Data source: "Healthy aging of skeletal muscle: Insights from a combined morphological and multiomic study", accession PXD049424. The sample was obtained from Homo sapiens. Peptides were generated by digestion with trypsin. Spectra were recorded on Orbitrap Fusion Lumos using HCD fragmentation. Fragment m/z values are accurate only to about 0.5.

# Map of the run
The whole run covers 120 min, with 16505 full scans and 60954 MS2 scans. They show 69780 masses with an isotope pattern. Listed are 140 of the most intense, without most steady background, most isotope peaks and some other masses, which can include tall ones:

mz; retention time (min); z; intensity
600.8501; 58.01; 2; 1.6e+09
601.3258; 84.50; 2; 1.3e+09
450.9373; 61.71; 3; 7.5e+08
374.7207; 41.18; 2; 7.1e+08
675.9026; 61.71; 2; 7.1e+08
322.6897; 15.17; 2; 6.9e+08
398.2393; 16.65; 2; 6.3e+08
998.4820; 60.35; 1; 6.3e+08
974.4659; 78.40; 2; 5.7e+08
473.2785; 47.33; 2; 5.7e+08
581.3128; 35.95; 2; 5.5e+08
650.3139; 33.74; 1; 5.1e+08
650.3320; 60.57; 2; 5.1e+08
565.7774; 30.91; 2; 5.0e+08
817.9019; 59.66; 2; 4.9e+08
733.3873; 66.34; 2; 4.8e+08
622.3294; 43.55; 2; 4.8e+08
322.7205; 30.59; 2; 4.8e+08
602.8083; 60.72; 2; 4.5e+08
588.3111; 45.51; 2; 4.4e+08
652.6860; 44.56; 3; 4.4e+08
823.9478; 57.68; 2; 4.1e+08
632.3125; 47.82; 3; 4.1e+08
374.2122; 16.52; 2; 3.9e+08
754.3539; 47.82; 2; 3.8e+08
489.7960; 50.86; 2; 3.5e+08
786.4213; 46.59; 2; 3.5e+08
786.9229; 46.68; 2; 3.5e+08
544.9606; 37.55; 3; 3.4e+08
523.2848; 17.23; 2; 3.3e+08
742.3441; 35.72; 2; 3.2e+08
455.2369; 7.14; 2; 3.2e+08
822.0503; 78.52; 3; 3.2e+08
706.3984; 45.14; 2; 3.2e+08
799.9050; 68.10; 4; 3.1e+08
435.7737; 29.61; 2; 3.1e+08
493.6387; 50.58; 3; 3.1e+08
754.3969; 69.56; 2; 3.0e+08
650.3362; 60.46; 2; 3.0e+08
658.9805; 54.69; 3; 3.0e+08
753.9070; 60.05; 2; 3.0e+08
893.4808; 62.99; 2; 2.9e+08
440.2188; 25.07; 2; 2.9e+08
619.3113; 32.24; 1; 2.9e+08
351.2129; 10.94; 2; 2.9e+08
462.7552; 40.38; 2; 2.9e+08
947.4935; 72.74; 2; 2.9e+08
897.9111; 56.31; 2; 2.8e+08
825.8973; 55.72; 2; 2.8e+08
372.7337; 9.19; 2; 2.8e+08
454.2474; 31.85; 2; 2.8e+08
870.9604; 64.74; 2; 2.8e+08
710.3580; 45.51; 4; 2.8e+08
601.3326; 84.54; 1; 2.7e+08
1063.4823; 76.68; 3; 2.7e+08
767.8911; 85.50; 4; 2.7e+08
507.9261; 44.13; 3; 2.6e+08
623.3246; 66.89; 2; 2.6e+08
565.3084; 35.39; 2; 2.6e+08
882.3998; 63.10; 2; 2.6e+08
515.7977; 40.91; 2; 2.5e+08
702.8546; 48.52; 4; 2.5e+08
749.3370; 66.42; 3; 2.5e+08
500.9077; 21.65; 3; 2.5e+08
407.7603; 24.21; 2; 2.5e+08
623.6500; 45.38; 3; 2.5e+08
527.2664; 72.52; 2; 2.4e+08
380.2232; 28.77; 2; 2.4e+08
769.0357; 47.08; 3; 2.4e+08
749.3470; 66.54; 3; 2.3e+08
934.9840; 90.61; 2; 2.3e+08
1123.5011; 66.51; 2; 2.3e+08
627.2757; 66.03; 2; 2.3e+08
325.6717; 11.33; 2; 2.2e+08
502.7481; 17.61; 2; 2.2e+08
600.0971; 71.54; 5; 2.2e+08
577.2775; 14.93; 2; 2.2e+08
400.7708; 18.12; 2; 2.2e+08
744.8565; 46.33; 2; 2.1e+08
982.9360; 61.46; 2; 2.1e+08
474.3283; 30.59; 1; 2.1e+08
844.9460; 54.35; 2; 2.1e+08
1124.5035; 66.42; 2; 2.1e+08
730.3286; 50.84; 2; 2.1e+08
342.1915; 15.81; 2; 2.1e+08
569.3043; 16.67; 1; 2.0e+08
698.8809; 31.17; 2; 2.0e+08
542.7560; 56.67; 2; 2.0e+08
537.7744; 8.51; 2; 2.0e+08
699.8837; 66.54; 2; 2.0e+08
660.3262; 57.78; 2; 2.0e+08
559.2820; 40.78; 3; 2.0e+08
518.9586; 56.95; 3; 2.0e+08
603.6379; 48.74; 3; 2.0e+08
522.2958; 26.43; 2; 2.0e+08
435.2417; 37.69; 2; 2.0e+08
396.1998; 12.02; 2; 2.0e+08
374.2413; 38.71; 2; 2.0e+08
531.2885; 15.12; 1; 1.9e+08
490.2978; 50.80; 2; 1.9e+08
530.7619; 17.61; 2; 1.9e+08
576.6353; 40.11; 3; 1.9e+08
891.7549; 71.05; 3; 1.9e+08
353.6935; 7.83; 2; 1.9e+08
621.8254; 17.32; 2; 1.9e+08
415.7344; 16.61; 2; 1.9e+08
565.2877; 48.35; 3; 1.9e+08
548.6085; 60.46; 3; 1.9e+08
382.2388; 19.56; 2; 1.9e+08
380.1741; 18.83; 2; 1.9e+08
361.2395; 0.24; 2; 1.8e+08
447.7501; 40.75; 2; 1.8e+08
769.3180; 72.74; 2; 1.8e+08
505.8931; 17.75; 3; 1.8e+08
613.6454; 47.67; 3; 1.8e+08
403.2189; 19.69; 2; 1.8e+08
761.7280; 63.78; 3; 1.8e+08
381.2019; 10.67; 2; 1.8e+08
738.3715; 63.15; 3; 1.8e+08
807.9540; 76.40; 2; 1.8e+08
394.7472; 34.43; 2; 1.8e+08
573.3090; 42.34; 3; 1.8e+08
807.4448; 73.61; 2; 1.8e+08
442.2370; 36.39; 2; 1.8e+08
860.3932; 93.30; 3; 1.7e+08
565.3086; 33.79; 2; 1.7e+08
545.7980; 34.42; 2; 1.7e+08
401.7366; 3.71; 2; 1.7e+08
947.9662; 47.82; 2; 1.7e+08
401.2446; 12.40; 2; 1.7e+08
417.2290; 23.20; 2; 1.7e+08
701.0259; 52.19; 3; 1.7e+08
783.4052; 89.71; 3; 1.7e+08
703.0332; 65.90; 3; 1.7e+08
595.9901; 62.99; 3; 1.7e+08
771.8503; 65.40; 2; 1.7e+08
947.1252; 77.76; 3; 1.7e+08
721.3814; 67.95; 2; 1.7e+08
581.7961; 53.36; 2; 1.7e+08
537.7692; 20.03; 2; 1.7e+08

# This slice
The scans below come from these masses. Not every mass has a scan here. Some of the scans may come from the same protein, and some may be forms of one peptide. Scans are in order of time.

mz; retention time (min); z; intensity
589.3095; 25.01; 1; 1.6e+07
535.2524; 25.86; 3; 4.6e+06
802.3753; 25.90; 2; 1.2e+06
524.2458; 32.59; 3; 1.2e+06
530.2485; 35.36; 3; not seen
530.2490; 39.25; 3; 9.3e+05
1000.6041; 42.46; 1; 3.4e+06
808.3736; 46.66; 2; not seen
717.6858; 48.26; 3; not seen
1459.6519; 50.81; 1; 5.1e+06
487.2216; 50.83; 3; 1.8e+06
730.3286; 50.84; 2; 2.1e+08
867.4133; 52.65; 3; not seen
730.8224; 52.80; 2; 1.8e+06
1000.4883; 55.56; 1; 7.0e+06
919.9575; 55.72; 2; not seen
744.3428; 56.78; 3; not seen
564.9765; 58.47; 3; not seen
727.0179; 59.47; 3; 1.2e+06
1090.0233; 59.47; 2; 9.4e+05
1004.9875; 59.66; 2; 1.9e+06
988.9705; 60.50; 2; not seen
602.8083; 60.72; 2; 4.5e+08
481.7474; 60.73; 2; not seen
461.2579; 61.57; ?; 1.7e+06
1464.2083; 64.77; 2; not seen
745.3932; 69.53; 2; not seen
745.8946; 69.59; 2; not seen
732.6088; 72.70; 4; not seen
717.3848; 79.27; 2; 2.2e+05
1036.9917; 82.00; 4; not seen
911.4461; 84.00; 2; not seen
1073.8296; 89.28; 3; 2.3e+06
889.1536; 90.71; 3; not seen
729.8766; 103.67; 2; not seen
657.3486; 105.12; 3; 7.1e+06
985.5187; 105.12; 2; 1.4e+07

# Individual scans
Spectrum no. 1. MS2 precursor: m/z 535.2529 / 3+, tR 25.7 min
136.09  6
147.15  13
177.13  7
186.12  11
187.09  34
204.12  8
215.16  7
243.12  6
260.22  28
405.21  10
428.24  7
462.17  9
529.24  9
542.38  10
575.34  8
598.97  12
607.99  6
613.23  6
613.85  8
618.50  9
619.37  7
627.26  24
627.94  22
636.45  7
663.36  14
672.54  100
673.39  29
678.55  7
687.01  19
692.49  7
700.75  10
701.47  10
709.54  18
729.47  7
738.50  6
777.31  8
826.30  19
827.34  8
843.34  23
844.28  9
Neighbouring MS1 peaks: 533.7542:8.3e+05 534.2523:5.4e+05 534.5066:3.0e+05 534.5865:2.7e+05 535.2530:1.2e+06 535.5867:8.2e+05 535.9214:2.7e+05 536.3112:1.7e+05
Best candidate: KDM(+15.99)ASNYKELGFQG
ID confidence: 99%
Matched peaks: y2-17 or b3-18^2 at 187.09, b11^2 at 627.26, b7 at 826.30, b6 at 663.36, b10^2 at 598.97, y2-18 at 186.12, b12^2 at 700.75, b9^2 at 542.38, prec-18^3 at 529.24, b11-18^2 at 618.50, b4 at 462.17, b7+i at 827.34, y2 at 204.12, y13-18^2 at 729.47, imm Y at 136.09, y13^2 at 738.50

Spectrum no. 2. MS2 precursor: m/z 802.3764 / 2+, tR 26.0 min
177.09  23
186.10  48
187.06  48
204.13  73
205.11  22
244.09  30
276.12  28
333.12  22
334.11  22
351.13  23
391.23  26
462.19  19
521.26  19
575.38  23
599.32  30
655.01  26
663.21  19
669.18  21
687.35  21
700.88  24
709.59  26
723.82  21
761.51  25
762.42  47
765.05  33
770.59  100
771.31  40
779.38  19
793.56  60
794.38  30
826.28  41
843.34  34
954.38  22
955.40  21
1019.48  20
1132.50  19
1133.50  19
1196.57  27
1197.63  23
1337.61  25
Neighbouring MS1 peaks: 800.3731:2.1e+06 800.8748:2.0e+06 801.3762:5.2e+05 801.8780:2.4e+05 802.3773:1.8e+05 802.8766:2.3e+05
The same neutral mass as scan 1, in a different charge state and at about the same time. Recurring here: that scan's b4, b6, b7, b12^2 and y2.
Best candidate: KDM(+15.99)ASNYKELGFQG
ID confidence: 99%
Matched peaks: y2 at 204.13, prec-18^2 at 793.56, y2-18 at 186.10, b7 at 826.28, b13^2 at 765.05, b2 at 244.09, b10 at 1196.57, b3 at 391.23, b12^2 at 700.88, b10+i at 1197.63, y3 at 351.13, y3-17 at 334.11, b8 at 954.38, y3-18 at 333.12, b6 at 663.21, b4 at 462.19, y5 at 521.26

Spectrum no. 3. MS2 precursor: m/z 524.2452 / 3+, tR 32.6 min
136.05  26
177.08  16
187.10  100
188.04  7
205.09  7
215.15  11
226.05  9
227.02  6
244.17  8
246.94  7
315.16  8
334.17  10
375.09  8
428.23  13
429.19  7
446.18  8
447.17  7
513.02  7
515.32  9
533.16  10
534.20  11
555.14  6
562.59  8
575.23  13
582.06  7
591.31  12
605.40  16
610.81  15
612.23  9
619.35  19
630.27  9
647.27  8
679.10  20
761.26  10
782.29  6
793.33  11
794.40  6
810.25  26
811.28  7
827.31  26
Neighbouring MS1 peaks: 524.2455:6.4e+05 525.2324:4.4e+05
Best candidate: KDMASNYKELGFQ(-17.03)G
ID confidence: 65%
Lower-ranked matches: none of these (prob. 35%)
Matched peaks: y2 at 187.10, b7 at 810.25, imm Y at 136.05, b11^2 at 619.35, b4-18 at 428.23, b9^2 at 534.20, y7 at 761.26, y3 at 334.17, b5 at 533.16, b5-18 at 515.32, b2-18 at 226.05, b6-17 at 630.27, b4 at 446.18, b2 at 244.17, b3 at 375.09, b6 at 647.27, b7+i at 811.28

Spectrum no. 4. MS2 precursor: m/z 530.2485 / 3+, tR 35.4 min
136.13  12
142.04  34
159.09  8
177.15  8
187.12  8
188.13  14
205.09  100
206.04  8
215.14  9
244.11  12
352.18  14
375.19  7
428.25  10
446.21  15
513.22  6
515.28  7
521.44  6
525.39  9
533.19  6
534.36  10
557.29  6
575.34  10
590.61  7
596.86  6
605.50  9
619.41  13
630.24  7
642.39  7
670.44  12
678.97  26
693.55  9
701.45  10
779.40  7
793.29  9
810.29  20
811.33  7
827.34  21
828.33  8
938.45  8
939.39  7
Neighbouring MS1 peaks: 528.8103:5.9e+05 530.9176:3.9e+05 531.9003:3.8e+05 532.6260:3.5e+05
Best candidate: KDMASNYKELGFQ(+0.98)G
ID confidence: 95%
Matched peaks: y2 at 205.09, b7 at 810.29, b4 at 446.21, b3^2 or y2-17 at 188.13, y3 at 352.18, b11^2 at 619.41, b2 at 244.11, imm Y at 136.13, b9^2 at 534.36, b4-18 at 428.25, b9-18^2 at 525.39, b7-17 at 793.29, y2-18 at 187.12, b8 at 938.45, b7+i at 811.33, y7 at 779.40, b3 at 375.19, b6-17 at 630.24, b5-18 at 515.28, b5 at 533.19

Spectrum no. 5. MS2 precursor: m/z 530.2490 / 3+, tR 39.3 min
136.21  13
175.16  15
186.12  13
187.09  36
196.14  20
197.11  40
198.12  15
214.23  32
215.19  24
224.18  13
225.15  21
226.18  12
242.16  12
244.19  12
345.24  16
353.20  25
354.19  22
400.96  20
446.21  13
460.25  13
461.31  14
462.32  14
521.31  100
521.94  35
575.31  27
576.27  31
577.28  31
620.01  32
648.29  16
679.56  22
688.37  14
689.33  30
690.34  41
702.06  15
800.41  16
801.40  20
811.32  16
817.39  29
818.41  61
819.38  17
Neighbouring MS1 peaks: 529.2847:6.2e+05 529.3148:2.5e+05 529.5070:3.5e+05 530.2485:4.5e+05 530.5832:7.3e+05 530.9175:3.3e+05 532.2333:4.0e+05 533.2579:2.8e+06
Relative to scan 1, this peptide measures about 15.01 Da lighter. Shifted by that mass, divided by the ion's charge: that scan's b6 to 648.29, b7 to 811.32, b11^2 to 620.01.
Best candidate: KDMASN(+0.98)YKELGFQG
ID confidence: 85%
Lower-ranked matches: none of these (prob. 15%)
Matched peaks: y5 at 521.31, b11^2 at 620.01, b6 at 648.29, b7 at 811.32, b8-18^2 at 461.31, imm Y at 136.21, b4 at 446.21, y2-18 at 186.12, b2 at 244.19

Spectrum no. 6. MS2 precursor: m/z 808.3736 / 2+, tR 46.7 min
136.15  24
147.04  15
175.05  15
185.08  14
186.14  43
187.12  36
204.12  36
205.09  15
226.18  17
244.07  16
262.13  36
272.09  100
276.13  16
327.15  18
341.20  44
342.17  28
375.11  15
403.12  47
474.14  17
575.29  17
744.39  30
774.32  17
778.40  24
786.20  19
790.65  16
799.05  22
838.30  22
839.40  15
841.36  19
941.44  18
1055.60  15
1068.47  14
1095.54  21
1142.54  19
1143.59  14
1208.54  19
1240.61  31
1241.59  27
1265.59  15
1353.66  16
Best candidate: (+27.99)-KDMASNYKELGFQG
ID confidence: 45%
Lower-ranked matches: K(+27.99)DMASNYKELGFQG (prob. 25%); none of these (prob. 30%)
Matched peaks under the best match: b2 at 272.09, b3 at 403.12, y2-18 at 186.14, y2 at 204.12, imm Y at 136.15, y7 at 778.40, b7 at 838.30, b9 at 1095.54, b10 at 1208.54, y10 at 1142.54, y8 at 941.44, b4 at 474.14, a2 at 244.07, b7+i at 839.40, b11 at 1265.59, a3 at 375.11, y9 at 1055.60, y10+i at 1143.59

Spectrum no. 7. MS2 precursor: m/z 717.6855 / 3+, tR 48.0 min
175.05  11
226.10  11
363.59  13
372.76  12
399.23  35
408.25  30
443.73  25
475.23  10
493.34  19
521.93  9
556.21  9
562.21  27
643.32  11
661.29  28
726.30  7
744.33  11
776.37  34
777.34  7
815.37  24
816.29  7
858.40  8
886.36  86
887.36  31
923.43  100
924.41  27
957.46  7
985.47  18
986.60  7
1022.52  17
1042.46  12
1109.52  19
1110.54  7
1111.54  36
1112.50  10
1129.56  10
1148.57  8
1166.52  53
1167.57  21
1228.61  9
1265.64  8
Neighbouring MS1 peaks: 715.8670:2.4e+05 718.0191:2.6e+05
Best candidate: RGTGGVDTAAVGSVFDVSNADR
ID confidence: 99%
Matched peaks: y8 at 923.43, b10 at 886.36, y11 at 1166.52, b13-18 at 1111.54, y7 at 776.37, b10+i at 887.36, b9^2 at 408.25, y6 at 661.29, y8+i at 924.41, y5 at 562.21, b10^2 at 443.73, b9 at 815.37, y11+i at 1167.57, y10 at 1109.52, b11^2 at 493.34, b11 at 985.47, y9 at 1022.52, b8^2 at 372.76, b12 at 1042.46, y1 at 175.05, b8 at 744.33, b7 at 643.32, b13-18+i at 1112.50, b13 at 1129.56, y4 at 475.23, b14 at 1228.61, b13-18^2 at 556.21, b12^2 at 521.93, a10 at 858.40, y12 at 1265.64, y11-18 at 1148.57, b8-18 at 726.30, b11+i at 986.60, y10+i at 1110.54, a11 at 957.46, y7+i at 777.34, b9+i at 816.29

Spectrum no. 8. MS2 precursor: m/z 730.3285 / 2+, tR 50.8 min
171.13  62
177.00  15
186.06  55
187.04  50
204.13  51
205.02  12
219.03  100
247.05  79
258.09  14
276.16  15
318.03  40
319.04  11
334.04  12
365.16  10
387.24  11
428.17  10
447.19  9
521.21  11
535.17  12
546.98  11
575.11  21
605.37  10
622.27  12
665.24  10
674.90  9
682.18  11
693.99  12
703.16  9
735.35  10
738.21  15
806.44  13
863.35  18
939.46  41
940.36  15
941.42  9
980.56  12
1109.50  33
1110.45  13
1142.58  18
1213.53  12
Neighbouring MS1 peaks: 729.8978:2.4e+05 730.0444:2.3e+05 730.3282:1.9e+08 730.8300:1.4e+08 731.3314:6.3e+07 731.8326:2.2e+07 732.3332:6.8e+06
Against scan 1, the neutral mass is about 144.09 Da lighter. The peaks in common include that scan's y2. Moved by the same mass: that scan's b4 to 318.03 (b3 here), b7 to 682.18 (b6 here).
Best candidate: DMASNYKELGFQG
ID confidence: 99%
Matched peaks: a2 at 219.03, b2 at 247.05, y2-18 at 186.06, y2 at 204.13, b8 at 939.46, b3 at 318.03, b10 at 1109.50, y10 at 1142.58, b8+i at 940.36, b10+i at 1110.45, y11 at 1213.53, y5 at 521.21, b6 at 682.18, b4-18 at 387.24, b6-17 at 665.24

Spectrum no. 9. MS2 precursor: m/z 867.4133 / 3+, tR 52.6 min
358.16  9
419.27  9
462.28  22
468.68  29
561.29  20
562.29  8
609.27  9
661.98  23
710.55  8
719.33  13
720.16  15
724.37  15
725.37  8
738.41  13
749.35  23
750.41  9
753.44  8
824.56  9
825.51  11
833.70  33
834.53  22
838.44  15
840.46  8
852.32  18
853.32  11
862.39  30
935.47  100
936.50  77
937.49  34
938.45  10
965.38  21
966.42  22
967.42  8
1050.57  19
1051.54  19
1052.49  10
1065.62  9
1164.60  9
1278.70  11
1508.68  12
Best candidate: unassigned

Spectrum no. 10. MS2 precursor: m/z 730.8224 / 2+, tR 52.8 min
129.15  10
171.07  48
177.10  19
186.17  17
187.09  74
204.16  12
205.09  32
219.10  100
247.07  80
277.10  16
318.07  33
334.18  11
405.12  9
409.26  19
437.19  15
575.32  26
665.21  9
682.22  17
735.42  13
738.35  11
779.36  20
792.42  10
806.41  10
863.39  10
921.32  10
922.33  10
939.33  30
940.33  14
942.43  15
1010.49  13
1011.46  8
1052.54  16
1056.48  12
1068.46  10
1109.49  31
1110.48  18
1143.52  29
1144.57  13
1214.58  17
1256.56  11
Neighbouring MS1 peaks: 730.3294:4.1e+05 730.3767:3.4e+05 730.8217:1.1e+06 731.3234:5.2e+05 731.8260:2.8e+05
Against scan 8, the neutral mass is about 0.99 Da heavier. Shared peaks include scan 8's b2, b3, b6, b8 and b10.
Best candidate: DMASNYKELGFQ(+0.98)G
ID confidence: 90%
Matched peaks: a2 at 219.10, b2 at 247.07, y2-18 at 187.09, b3 at 318.07, y2 at 205.09, b10 at 1109.49, b8 at 939.33, y10 at 1143.52, y7 at 779.36, y4 at 409.26, b10+i at 1110.48, y11 at 1214.58, b6 at 682.22, b9 at 1052.54, y8 at 942.43, b8+i at 940.33, y10+i at 1144.57, y9 at 1056.48, b11 at 1256.56, y3-18 at 334.18, b8-17 at 922.33, b7-18 at 792.42, b8-18 at 921.32, b4 at 405.12, b6-17 at 665.21

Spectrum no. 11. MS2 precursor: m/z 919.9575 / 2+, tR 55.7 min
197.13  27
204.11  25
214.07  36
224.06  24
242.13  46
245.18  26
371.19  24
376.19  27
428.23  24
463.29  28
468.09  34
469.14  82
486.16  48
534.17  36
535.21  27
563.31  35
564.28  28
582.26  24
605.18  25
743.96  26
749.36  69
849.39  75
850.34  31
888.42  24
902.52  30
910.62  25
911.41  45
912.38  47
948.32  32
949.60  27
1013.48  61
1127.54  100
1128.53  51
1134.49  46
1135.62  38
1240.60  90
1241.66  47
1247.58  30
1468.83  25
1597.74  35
Best candidate: QLEDIINTYGSAASTAGK
ID confidence: 99%
Matched peaks: y12 at 1127.54, y13 at 1240.60, b4-17 at 469.14, y9 at 749.36, y11 at 1013.48, y12+i at 1128.53, b4 at 486.16, y10 at 912.38, y13+i at 1241.66, b2 at 242.13, prec-18^2 at 911.41, y6 at 534.17, a2 at 214.07, y16 at 1597.74, y5 at 463.29, y4 at 376.19, y2 at 204.11, y15 at 1468.83, y7 at 605.18, b3 at 371.19, b2-18 at 224.06, b5-17 at 582.26

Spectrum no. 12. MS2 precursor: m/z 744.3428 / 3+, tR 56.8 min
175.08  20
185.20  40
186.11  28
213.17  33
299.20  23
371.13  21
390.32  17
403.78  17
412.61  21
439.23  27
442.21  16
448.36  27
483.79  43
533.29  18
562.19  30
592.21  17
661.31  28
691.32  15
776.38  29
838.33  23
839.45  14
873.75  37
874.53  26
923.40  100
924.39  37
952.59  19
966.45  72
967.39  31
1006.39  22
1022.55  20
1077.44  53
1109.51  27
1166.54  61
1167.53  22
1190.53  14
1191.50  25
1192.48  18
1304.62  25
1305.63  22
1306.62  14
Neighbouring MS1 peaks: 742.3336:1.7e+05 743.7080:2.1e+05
Best candidate: RGTGGVDT(+79.97)AAVGSVFDVSNADR
ID confidence: 45%
Lower-ranked matches: RGT(+79.97)GGVDTAAVGSVFDVSNADR (prob. 45%)
Matched peaks under the best match: y8 at 923.40, b10 at 966.45, y11 at 1166.54, b10^2 at 483.79, y8+i at 924.39, b10+i at 967.39, y5 or b12^2 at 562.19, y7 at 776.38, y6 at 661.31, b9^2 at 448.36, y10 at 1109.51, b13-18 at 1191.50, y11+i at 1167.53, b8^2 at 412.61, y1 at 175.08, y9 at 1022.55, b11^2 at 533.29, b13-18+i at 1192.48

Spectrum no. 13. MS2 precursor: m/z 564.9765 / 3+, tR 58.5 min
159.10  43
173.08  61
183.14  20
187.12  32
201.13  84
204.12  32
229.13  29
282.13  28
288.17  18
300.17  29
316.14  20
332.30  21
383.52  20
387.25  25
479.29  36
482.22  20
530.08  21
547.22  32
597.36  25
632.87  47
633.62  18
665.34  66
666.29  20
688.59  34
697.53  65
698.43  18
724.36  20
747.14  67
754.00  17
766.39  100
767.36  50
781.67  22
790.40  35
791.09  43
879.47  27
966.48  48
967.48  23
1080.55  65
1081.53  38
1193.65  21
Best candidate: LSVEALNSLTGEFKGK
ID confidence: 99%
Matched peaks: y7 at 766.39, b2 at 201.13, y14^2 at 747.14, y6 at 665.34, y13^2 at 697.53, y10 at 1080.55, a2 at 173.08, y7+i at 767.36, y9 at 966.48, y12^2 at 632.87, y10+i at 1081.53, y4 at 479.29, y15^2 at 790.40, y2 at 204.12, y2-17 at 187.12, b3 at 300.17, b3-18 at 282.13, y8 at 879.47, y11^2 at 597.36, y9+i at 967.48, y11 at 1193.65, y3 at 332.30, b2-18 at 183.14, y6+i at 666.29, b5-18 at 482.22

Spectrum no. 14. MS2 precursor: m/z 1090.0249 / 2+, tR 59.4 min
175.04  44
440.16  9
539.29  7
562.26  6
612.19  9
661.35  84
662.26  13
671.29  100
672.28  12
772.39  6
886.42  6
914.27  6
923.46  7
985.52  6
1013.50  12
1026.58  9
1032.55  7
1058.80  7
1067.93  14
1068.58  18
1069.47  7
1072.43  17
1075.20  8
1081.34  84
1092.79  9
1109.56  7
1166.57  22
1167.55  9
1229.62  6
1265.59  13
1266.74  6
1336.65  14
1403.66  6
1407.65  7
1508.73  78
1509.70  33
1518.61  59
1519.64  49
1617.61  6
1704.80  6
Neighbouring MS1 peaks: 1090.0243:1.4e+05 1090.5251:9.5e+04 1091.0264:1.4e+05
Relative to scan 7, the neutral mass is about 28.00 Da heavier. The peaks in common include scan 7's y1, y5, y6, y8, y10, y11 and y12. Moved by the same mass: that scan's b7 to 671.29, b8 to 772.39, b11 to 1013.50.
Best candidate: (+27.99)-RGTGGVDTAAVGSVFDVSNADR
ID confidence: 85%
Lower-ranked matches: none of these (prob. 15%)
Matched peaks: b7 at 671.29, prec-18^2 at 1081.34, y6 at 661.35, y15 at 1508.73, b16 at 1518.61, b16+i at 1519.64, y1 at 175.04, y15+i at 1509.70, y11 at 1166.57, y13 at 1336.65, y6+i at 662.26, y12 at 1265.59, b11 at 1013.50, b7+i at 672.28, y11+i at 1167.55, b5-17 at 440.16, y8 at 923.46, y14 at 1407.65, b6-17 at 539.29, y10 at 1109.56, a11 at 985.52, y5 at 562.26, b8 at 772.39, b15 at 1403.66, a10 at 886.42, y12+i at 1266.74

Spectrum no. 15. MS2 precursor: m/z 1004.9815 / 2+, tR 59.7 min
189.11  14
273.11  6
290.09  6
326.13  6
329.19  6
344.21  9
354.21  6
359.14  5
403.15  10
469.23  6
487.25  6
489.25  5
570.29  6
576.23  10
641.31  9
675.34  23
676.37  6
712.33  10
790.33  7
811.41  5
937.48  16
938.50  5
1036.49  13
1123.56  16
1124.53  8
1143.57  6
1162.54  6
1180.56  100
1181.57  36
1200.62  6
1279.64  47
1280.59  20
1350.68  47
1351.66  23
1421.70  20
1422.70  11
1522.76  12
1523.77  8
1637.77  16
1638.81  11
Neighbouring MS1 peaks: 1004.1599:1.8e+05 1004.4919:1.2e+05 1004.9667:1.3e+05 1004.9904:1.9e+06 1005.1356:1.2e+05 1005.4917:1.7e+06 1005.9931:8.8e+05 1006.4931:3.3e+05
Best candidate: GTGGVDTAAVGSVFDVSNADR(+14.02)
ID confidence: 85%
Lower-ranked matches: GTGGVDTAAVGSVFDVSNAD(+14.02)R (prob. 5%)
Matched peaks under the best match: y11 at 1180.56, y12 at 1279.64, y13 at 1350.68, y11+i at 1181.57, y13+i at 1351.66, y6 at 675.34, y12+i at 1280.59, y14 at 1421.70, y8 at 937.48, y16 at 1637.77, y10 at 1123.56, y1 at 189.11, y9 at 1036.49, y15 at 1522.76, y14+i at 1422.70, y16+i at 1638.81, y5 at 576.23, b9-18 at 712.33, a5 at 344.21, b8-18 at 641.31, y15+i at 1523.77, y10+i at 1124.53, y7 at 790.33, b6-18 at 469.23, b4 at 273.11, b7-18 at 570.29, b5-18 at 354.21, y6+i at 676.37, b6 at 487.25, y11-18 at 1162.54, y4 at 489.25, y8+i at 938.50, b10-18 at 811.41

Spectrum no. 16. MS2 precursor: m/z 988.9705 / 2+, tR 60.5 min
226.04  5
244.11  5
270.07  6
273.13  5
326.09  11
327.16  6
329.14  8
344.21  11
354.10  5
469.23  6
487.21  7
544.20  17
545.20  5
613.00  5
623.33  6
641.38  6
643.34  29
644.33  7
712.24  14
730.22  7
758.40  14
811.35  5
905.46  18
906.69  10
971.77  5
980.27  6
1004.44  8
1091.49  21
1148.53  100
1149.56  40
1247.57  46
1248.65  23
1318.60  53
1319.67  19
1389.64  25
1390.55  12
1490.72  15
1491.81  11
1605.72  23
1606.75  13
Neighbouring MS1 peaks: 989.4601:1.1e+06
Against scan 15, the neutral mass is about 32.02 Da lighter. The peaks in common include scan 15's b4 and b6. Shifted by that mass: scan 15's y5 to 544.20, y6 to 643.34, y7 to 758.40, y8 to 905.46, y9 to 1004.44.
Best candidate: GTGGVDTAAVGSVFDVSNAD(-18.01)R
ID confidence: 65%
Lower-ranked matches: GTGGVDTAAVGSVFDVS(-18.01)NADR (prob. 20%); none of these (prob. 15%)
Matched peaks under the best match: y11 at 1148.53, y13 at 1318.60, y12 at 1247.57, y11+i at 1149.56, y6 at 643.34, y14 at 1389.64, y16 at 1605.72, y12+i at 1248.65, y10 at 1091.49, y13+i at 1319.67, y8 at 905.46, y5 at 544.20, y15 at 1490.72, b9-18 at 712.24, y7 at 758.40, y16+i at 1606.75, y14+i at 1390.55, y15+i at 1491.81, a5 at 344.21, y3-17 at 326.09, y9 at 1004.44, b6 at 487.21, b9 at 730.22, y6+i at 644.33, b8-18 at 641.38, b6-18 at 469.23, b4 at 273.13, b5-18 at 354.10, b10-18 at 811.35, y5+i at 545.20

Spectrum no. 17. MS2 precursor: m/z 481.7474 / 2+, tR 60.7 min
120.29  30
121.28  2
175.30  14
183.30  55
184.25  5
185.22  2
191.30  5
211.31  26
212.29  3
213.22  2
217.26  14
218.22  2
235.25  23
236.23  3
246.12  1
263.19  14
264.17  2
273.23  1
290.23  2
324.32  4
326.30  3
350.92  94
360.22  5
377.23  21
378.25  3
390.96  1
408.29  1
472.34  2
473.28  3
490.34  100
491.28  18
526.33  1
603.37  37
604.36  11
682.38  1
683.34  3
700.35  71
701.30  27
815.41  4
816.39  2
Best candidate: FDPIISDR
ID confidence: 90%
Matched peaks: y4 at 490.34, y6^2 at 350.92, y6 at 700.35, y5 at 603.37, y6+i at 701.30, a2 at 235.25, y3 at 377.23, y4+i at 491.28, b2 at 263.19, y1 at 175.30, y5+i at 604.36, y7 at 815.41, y3+i at 378.25, y6-17 at 683.34, y7+i at 816.39, y2 at 290.23, y4-18 at 472.34, y6-18 at 682.38

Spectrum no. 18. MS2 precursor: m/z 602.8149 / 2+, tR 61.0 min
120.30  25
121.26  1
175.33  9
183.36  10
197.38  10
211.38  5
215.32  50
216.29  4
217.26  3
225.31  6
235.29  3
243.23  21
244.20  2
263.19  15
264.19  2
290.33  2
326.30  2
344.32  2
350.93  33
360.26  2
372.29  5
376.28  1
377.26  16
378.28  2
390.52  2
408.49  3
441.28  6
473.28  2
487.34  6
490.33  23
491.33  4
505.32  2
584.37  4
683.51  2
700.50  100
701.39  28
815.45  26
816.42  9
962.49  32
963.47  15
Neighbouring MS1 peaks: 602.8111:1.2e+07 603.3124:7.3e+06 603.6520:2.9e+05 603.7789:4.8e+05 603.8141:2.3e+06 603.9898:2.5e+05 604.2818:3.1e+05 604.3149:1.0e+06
Against scan 17, the neutral mass is about 242.13 Da heavier. Shared peaks include that scan's y1, y3, y4, y6, y6^2 and y7. Shifted by that mass: scan 17's b2 to 505.32 (b4 here).
Best candidate: ELFDPIISDR
ID confidence: 99%
Matched peaks: y6 at 700.50, a2 at 215.32, y6^2 at 350.93, y8 at 962.49, y6+i at 701.39, y7 at 815.45, imm F at 120.30, y4 at 490.33, b2 at 243.23, y3 at 377.26, y8+i at 963.47, y7+i at 816.42, y1 at 175.33, b2-18 at 225.31, b4-18 at 487.34, b3-18 at 372.29, b5-18 at 584.37, y4+i at 491.33, y7^2 at 408.49, b4 at 505.32, y4-17 at 473.28, y3+i at 378.28, y3-17 at 360.26

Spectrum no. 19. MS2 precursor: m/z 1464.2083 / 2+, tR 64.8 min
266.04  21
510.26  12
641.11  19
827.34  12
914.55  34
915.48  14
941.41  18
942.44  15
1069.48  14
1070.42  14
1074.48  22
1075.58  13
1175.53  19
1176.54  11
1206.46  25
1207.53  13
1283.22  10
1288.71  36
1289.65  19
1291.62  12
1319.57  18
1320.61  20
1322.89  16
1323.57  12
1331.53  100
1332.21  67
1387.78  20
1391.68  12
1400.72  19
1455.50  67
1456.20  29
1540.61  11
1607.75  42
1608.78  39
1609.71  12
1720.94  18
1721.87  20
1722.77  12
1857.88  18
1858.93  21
Best candidate: AGHPFMWN(+0.98)QHLGYVLTC(+57.02)PSNLGTGLR
ID confidence: 60%
Lower-ranked matches: AGHPFMWNQ(+0.98)HLGYVLTC(+57.02)PSNLGTGLR (prob. 30%)
Matched peaks under the best match: y23^2 at 1331.53, prec-18^2 at 1455.50, y15 at 1607.75, y15+i at 1608.78, y12 at 1288.71, y9 at 914.55, y10 at 1074.48, y17+i at 1858.93, b3 at 266.04, y16+i at 1721.87, b11 at 1320.61, y13 at 1387.78, y12+i at 1289.65, b6 at 641.11, y11 at 1175.53, y16 at 1720.94, y17 at 1857.88, y23-18^2 at 1322.89, y9+i at 915.48, y10+i at 1075.58, b5 at 510.26, b7 at 827.34, b13 at 1540.61, y11+i at 1176.54, y22^2 or b23-18^2 at 1283.22

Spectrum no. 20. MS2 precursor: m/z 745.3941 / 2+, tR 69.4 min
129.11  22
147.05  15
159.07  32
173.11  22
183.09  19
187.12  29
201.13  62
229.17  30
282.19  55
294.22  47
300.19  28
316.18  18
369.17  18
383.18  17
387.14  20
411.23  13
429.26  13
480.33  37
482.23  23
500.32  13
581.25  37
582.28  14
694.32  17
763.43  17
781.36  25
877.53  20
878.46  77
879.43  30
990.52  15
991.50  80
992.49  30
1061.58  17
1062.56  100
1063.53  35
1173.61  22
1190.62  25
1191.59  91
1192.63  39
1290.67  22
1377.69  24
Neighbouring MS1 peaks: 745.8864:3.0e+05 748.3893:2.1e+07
Best candidate: unassigned

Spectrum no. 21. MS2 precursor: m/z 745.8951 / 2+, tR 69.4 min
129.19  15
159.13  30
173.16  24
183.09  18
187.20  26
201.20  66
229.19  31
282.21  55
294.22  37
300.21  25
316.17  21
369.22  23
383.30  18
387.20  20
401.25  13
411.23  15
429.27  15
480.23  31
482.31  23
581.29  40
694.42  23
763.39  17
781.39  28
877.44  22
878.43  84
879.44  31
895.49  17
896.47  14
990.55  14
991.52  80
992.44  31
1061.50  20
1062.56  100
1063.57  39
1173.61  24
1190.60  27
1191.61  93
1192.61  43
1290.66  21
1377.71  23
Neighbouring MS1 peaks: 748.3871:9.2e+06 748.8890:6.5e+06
Compared with scan 13, this peptide measures about 202.13 Da lighter. Recurring here: that scan's b2 and b3. Moved by the same mass: scan 13's y10 to 878.43 (y8 here), y11 to 991.52 (y9 here).
Best candidate: LSVEALN(-17.03)SLTGEFK
ID confidence: 70%
Lower-ranked matches: none of these (prob. 30%)
Matched peaks: y10 at 1062.56, y11 at 1191.61, y8 at 878.43, y9 at 991.52, b2 at 201.20, b3-18 at 282.21, y11+i at 1192.61, y5 at 581.29, y10+i at 1063.57, y2 at 294.22, y8+i at 879.44, y4 at 480.23, y9+i at 992.44, y7 at 781.39, b3 at 300.21, y11-18 at 1173.61, a2 at 173.16, b5-18 at 482.31, y6 at 694.42, y13 at 1377.71, y12 at 1290.66, b2-18 at 183.09, y7-18 at 763.39, b4 at 429.27, y1-18 at 129.19, b4-18 at 411.23, a4 at 401.25

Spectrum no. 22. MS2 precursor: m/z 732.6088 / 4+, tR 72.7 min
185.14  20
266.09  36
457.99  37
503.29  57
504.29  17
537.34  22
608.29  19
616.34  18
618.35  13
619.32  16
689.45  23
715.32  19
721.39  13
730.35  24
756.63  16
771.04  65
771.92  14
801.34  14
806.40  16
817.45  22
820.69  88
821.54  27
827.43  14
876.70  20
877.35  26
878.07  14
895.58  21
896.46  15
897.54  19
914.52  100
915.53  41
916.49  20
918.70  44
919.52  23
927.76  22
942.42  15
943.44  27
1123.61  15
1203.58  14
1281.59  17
Best candidate: AGHPFMWN(+0.98)QHLGYVLTC(+57.02)PSNLGTGLR
ID confidence: 75%
Lower-ranked matches: AGHPFMWNQ(+0.98)HLGYVLTC(+57.02)PSNLGTGLR (prob. 20%)
Matched peaks under the best match: y9 at 914.52, b14^2 at 820.69, b13^2 at 771.04, y5 at 503.29, b25^3 or b16-18^2 at 918.70, y9+i at 915.53, y9^2 at 457.99, b3 at 266.09, b15^2 at 877.35, y7 at 730.35, b12^2 at 689.45, b16^2 or y24-18^3 at 927.76, y8 at 817.45, y9-17 at 897.54, y6 at 616.34, y5+i at 504.29, b8 at 942.42, b7 at 827.43

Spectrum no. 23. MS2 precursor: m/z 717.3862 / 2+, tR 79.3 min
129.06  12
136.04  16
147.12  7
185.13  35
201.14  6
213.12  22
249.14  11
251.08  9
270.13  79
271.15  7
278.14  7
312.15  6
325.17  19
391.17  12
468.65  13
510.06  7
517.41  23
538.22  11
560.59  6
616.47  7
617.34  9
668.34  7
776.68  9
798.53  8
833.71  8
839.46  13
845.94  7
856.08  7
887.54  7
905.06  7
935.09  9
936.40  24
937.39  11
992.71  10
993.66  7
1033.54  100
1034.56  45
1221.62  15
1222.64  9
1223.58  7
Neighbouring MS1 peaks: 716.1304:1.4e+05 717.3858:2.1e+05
Best candidate: VIGMPPPVFYWK
ID confidence: 99%
Matched peaks: y8 at 1033.54, b3 at 270.13, y8+i at 1034.56, a2 at 185.13, y7 at 936.40, y8^2 at 517.41, b2 at 213.12, imm Y at 136.04, y10 at 1221.62, y7^2 at 468.65, y6 at 839.46, y1-18 at 129.06, y7+i at 937.39, y10+i at 1222.64, y11^2 at 668.34, y1 at 147.12

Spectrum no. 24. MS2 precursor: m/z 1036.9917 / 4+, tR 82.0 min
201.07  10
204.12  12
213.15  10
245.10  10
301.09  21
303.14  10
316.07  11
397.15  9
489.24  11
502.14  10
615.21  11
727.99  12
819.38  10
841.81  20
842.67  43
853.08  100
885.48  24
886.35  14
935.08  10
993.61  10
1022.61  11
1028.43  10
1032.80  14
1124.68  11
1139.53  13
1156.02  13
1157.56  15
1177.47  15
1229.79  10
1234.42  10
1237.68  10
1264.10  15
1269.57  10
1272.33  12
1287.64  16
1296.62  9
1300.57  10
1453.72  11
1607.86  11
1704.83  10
Best candidate: AEDEGIICVEGM(+15.99)AGGAVHIDYNCVPSVIYTHPEVAWVGK
ID confidence: 90%
Matched peaks: y8 at 885.48, y22^2 at 1264.10, y8+i at 886.35, prec-18^4 at 1032.80, y20^2 at 1139.53, y2 at 204.12, y4 at 489.24, b3 at 316.07, b6 at 615.21, y9 at 1022.61, y11-17 at 1269.57, b2 at 201.07, b19^2 at 935.08, b5 at 502.14, y3 at 303.14, y35^3 at 1234.42, y4^2 at 245.10

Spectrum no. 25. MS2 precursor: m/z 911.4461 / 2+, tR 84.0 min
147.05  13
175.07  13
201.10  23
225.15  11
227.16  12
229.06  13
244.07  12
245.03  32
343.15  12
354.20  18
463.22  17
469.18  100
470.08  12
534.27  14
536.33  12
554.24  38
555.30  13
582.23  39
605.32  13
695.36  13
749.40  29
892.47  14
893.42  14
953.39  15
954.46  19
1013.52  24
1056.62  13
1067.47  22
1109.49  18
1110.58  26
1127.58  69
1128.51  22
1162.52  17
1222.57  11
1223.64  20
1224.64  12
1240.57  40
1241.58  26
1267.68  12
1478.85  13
Compared with scan 11, the neutral mass is about 17.02 Da lighter. Recurring here: that scan's y5, y6, y7, y9, y11, y12 and y13. Shifted by that mass: that scan's b2 to 225.15, b3 to 354.20, b4 to 469.18.
Best candidate: (-17.03)-QLEDIINTYGSAASTAGK
ID confidence: 99%
Matched peaks: b4 at 469.18, y12 at 1127.58, y13 at 1240.57, b5 at 582.23, a5 at 554.24, y9 at 749.40, y12-17 at 1110.58, y13+i at 1241.58, y11 at 1013.52, y12+i at 1128.51, y13-17 at 1223.64, b3 at 354.20, y12-18 at 1109.49, y5 at 463.22, y6 at 534.27, b8-18 at 892.47, y7 at 605.32, y1 at 147.05, b6 at 695.36, y13-17+i at 1224.64, b4+i at 470.08, y13-18 at 1222.57, b2 at 225.15

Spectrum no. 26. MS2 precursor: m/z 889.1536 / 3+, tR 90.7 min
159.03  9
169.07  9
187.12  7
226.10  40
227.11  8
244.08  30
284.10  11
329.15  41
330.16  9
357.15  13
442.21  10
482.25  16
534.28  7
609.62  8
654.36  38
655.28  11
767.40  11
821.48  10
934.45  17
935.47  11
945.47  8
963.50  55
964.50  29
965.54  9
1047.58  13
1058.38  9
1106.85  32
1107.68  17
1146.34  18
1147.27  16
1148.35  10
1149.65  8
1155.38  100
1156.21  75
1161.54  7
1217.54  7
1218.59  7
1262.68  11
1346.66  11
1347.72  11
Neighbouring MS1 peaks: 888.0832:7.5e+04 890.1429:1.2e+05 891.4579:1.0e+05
Best candidate: VSGLPPPELTWLLNGQPVLPDASHK
ID confidence: 99%
Matched peaks: y21^2 at 1155.38, y9 at 963.50, a4 at 329.15, b3-18 at 226.10, y6 at 654.36, y20^2 at 1106.85, b3 at 244.08, y9+i at 964.50, y9^2 at 482.25, b4 at 357.15, y7 at 767.40, y12 at 1262.68, y2 at 284.10, y6+i at 655.28, y4 at 442.21, b2-18 at 169.07, imm W at 159.03, y19^2 at 1058.38, a11 at 1149.65, b2 at 187.12, b6-17 at 534.28

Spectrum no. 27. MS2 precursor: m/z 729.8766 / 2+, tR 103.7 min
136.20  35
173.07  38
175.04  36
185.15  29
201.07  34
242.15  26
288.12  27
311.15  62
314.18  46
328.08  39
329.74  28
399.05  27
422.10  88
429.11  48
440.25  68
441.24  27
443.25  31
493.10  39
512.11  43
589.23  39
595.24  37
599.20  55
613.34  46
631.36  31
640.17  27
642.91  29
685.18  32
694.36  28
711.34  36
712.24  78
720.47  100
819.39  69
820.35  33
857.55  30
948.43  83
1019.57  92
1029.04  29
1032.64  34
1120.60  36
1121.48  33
Best candidate: (-17.03)-QGGITAEVMMGILR
ID confidence: 99%
Matched peaks: y6 at 720.47, y9 at 1019.57, b5-18 at 422.10, y8 at 948.43, y7 at 819.39, b5 at 440.25, y5 at 589.23, y1 at 175.04, y10 at 1120.60, y7+i at 820.35, b7 at 640.17, y2 at 288.12, b5+i at 441.24

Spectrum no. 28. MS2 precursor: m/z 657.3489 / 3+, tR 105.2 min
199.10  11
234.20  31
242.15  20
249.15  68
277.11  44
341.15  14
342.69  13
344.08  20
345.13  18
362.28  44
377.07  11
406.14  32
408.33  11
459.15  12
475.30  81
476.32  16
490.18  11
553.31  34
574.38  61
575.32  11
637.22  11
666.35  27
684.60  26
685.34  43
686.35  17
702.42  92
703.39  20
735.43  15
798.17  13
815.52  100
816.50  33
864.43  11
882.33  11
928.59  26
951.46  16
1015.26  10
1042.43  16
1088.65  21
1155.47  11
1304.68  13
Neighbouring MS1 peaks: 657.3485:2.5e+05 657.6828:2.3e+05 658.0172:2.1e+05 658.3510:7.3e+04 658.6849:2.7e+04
Best candidate: YLEFISEC(+57.02)IIQVLQSK
ID confidence: 99%
Matched peaks: y7 at 815.52, y6 at 702.42, y4 at 475.30, a2 at 249.15, y5 at 574.38, b2 at 277.11, y3 at 362.28, b4 at 553.31, y7+i at 816.50, b3 at 406.14, y2 at 234.20, b5 at 666.35, y8 at 928.59, y9 at 1088.65, y6+i at 703.39, y4+i at 476.32, b8 at 1042.43, b6-18 at 735.43, y11 at 1304.68, b7-18 at 864.43, y5+i at 575.32, y7^2 at 408.33, b9 at 1155.47, b7 at 882.33

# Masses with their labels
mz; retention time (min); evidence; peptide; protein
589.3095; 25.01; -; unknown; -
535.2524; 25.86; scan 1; KDM(+15.99)ASNYKELGFQG; MB
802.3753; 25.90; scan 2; KDM(+15.99)ASNYKELGFQG; MB
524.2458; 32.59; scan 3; KDMASNYKELGFQ(-17.03)G (uncertain); MB, if the peptide is right
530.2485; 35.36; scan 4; KDMASNYKELGFQ(+0.98)G; MB
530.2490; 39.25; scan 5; KDMASN(+0.98)YKELGFQG; MB
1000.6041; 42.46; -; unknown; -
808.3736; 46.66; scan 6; (+27.99)-KDMASNYKELGFQG (only a guess); MB, if the peptide is right
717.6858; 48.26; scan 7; RGTGGVDTAAVGSVFDVSNADR; CKM
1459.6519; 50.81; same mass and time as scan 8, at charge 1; DMASNYKELGFQG; MB
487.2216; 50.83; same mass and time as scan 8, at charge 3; DMASNYKELGFQG; MB
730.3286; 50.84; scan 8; DMASNYKELGFQG; MB
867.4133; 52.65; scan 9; unknown; -
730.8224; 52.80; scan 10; DMASNYKELGFQ(+0.98)G; MB
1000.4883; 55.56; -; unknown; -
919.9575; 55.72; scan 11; QLEDIINTYGSAASTAGK; TXLNB
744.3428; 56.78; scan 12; RGTGGVDT(+79.97)AAVGSVFDVSNADR (site uncertain); CKM
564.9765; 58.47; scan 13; LSVEALNSLTGEFKGK; CKM
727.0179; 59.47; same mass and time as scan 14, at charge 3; (+27.99)-RGTGGVDTAAVGSVFDVSNADR; CKM
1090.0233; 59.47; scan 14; (+27.99)-RGTGGVDTAAVGSVFDVSNADR; CKM
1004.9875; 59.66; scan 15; GTGGVDTAAVGSVFDVSNADR(+14.02) (site uncertain); CKM
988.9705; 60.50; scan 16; GTGGVDTAAVGSVFDVSNAD(-18.01)R (uncertain); CKM, if the peptide is right
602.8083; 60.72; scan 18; ELFDPIISDR; CKM
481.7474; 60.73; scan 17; FDPIISDR; CKM
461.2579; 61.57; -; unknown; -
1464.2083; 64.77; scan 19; AGHPFMWN(+0.98)QHLGYVLTC(+57.02)PSNLGTGLR (site uncertain); CKM
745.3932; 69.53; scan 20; unknown; -
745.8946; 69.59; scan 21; LSVEALN(-17.03)SLTGEFK (uncertain); CKM, if the peptide is right
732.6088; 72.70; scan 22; AGHPFMWN(+0.98)QHLGYVLTC(+57.02)PSNLGTGLR (site uncertain); CKM
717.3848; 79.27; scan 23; VIGMPPPVFYWK; MYPN
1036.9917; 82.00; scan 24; AEDEGIICVEGM(+15.99)AGGAVHIDYNCVPSVIYTHPEVAWVGK; DLD
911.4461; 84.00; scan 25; (-17.03)-QLEDIINTYGSAASTAGK; TXLNB
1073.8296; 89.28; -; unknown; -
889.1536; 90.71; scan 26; VSGLPPPELTWLLNGQPVLPDASHK; MYPN
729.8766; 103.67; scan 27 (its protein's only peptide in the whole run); (-17.03)-QGGITAEVMMGILR; SCRN2 (rests on one peptide)
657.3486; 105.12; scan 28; YLEFISEC(+57.02)IIQVLQSK; MB
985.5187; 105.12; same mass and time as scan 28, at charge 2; YLEFISEC(+57.02)IIQVLQSK; MB

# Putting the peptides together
- Scans 1, 2, 4, 5, 8, 10 and 28: 3 peptides of Myoglobin (MB, P02144). These scans cover residues 104-119 and 141-154 of its 154 residues. Scans 3 and 6 may belong here too.
- Scans 7, 12, 13, 14, 15, 17, 18, 19 and 22: 6 peptides of Creatine kinase M-type (CKM, P06732). These scans cover residues 87-96, 157-172, 267-292 and 320-341 of its 381 residues. Scans 16 and 21 may belong here too.
- Scans 23 and 26: 2 peptides of Myopalladin (MYPN, Q86TC9). These scans cover residues 1096-1120 and 1195-1206 of its 1320 residues.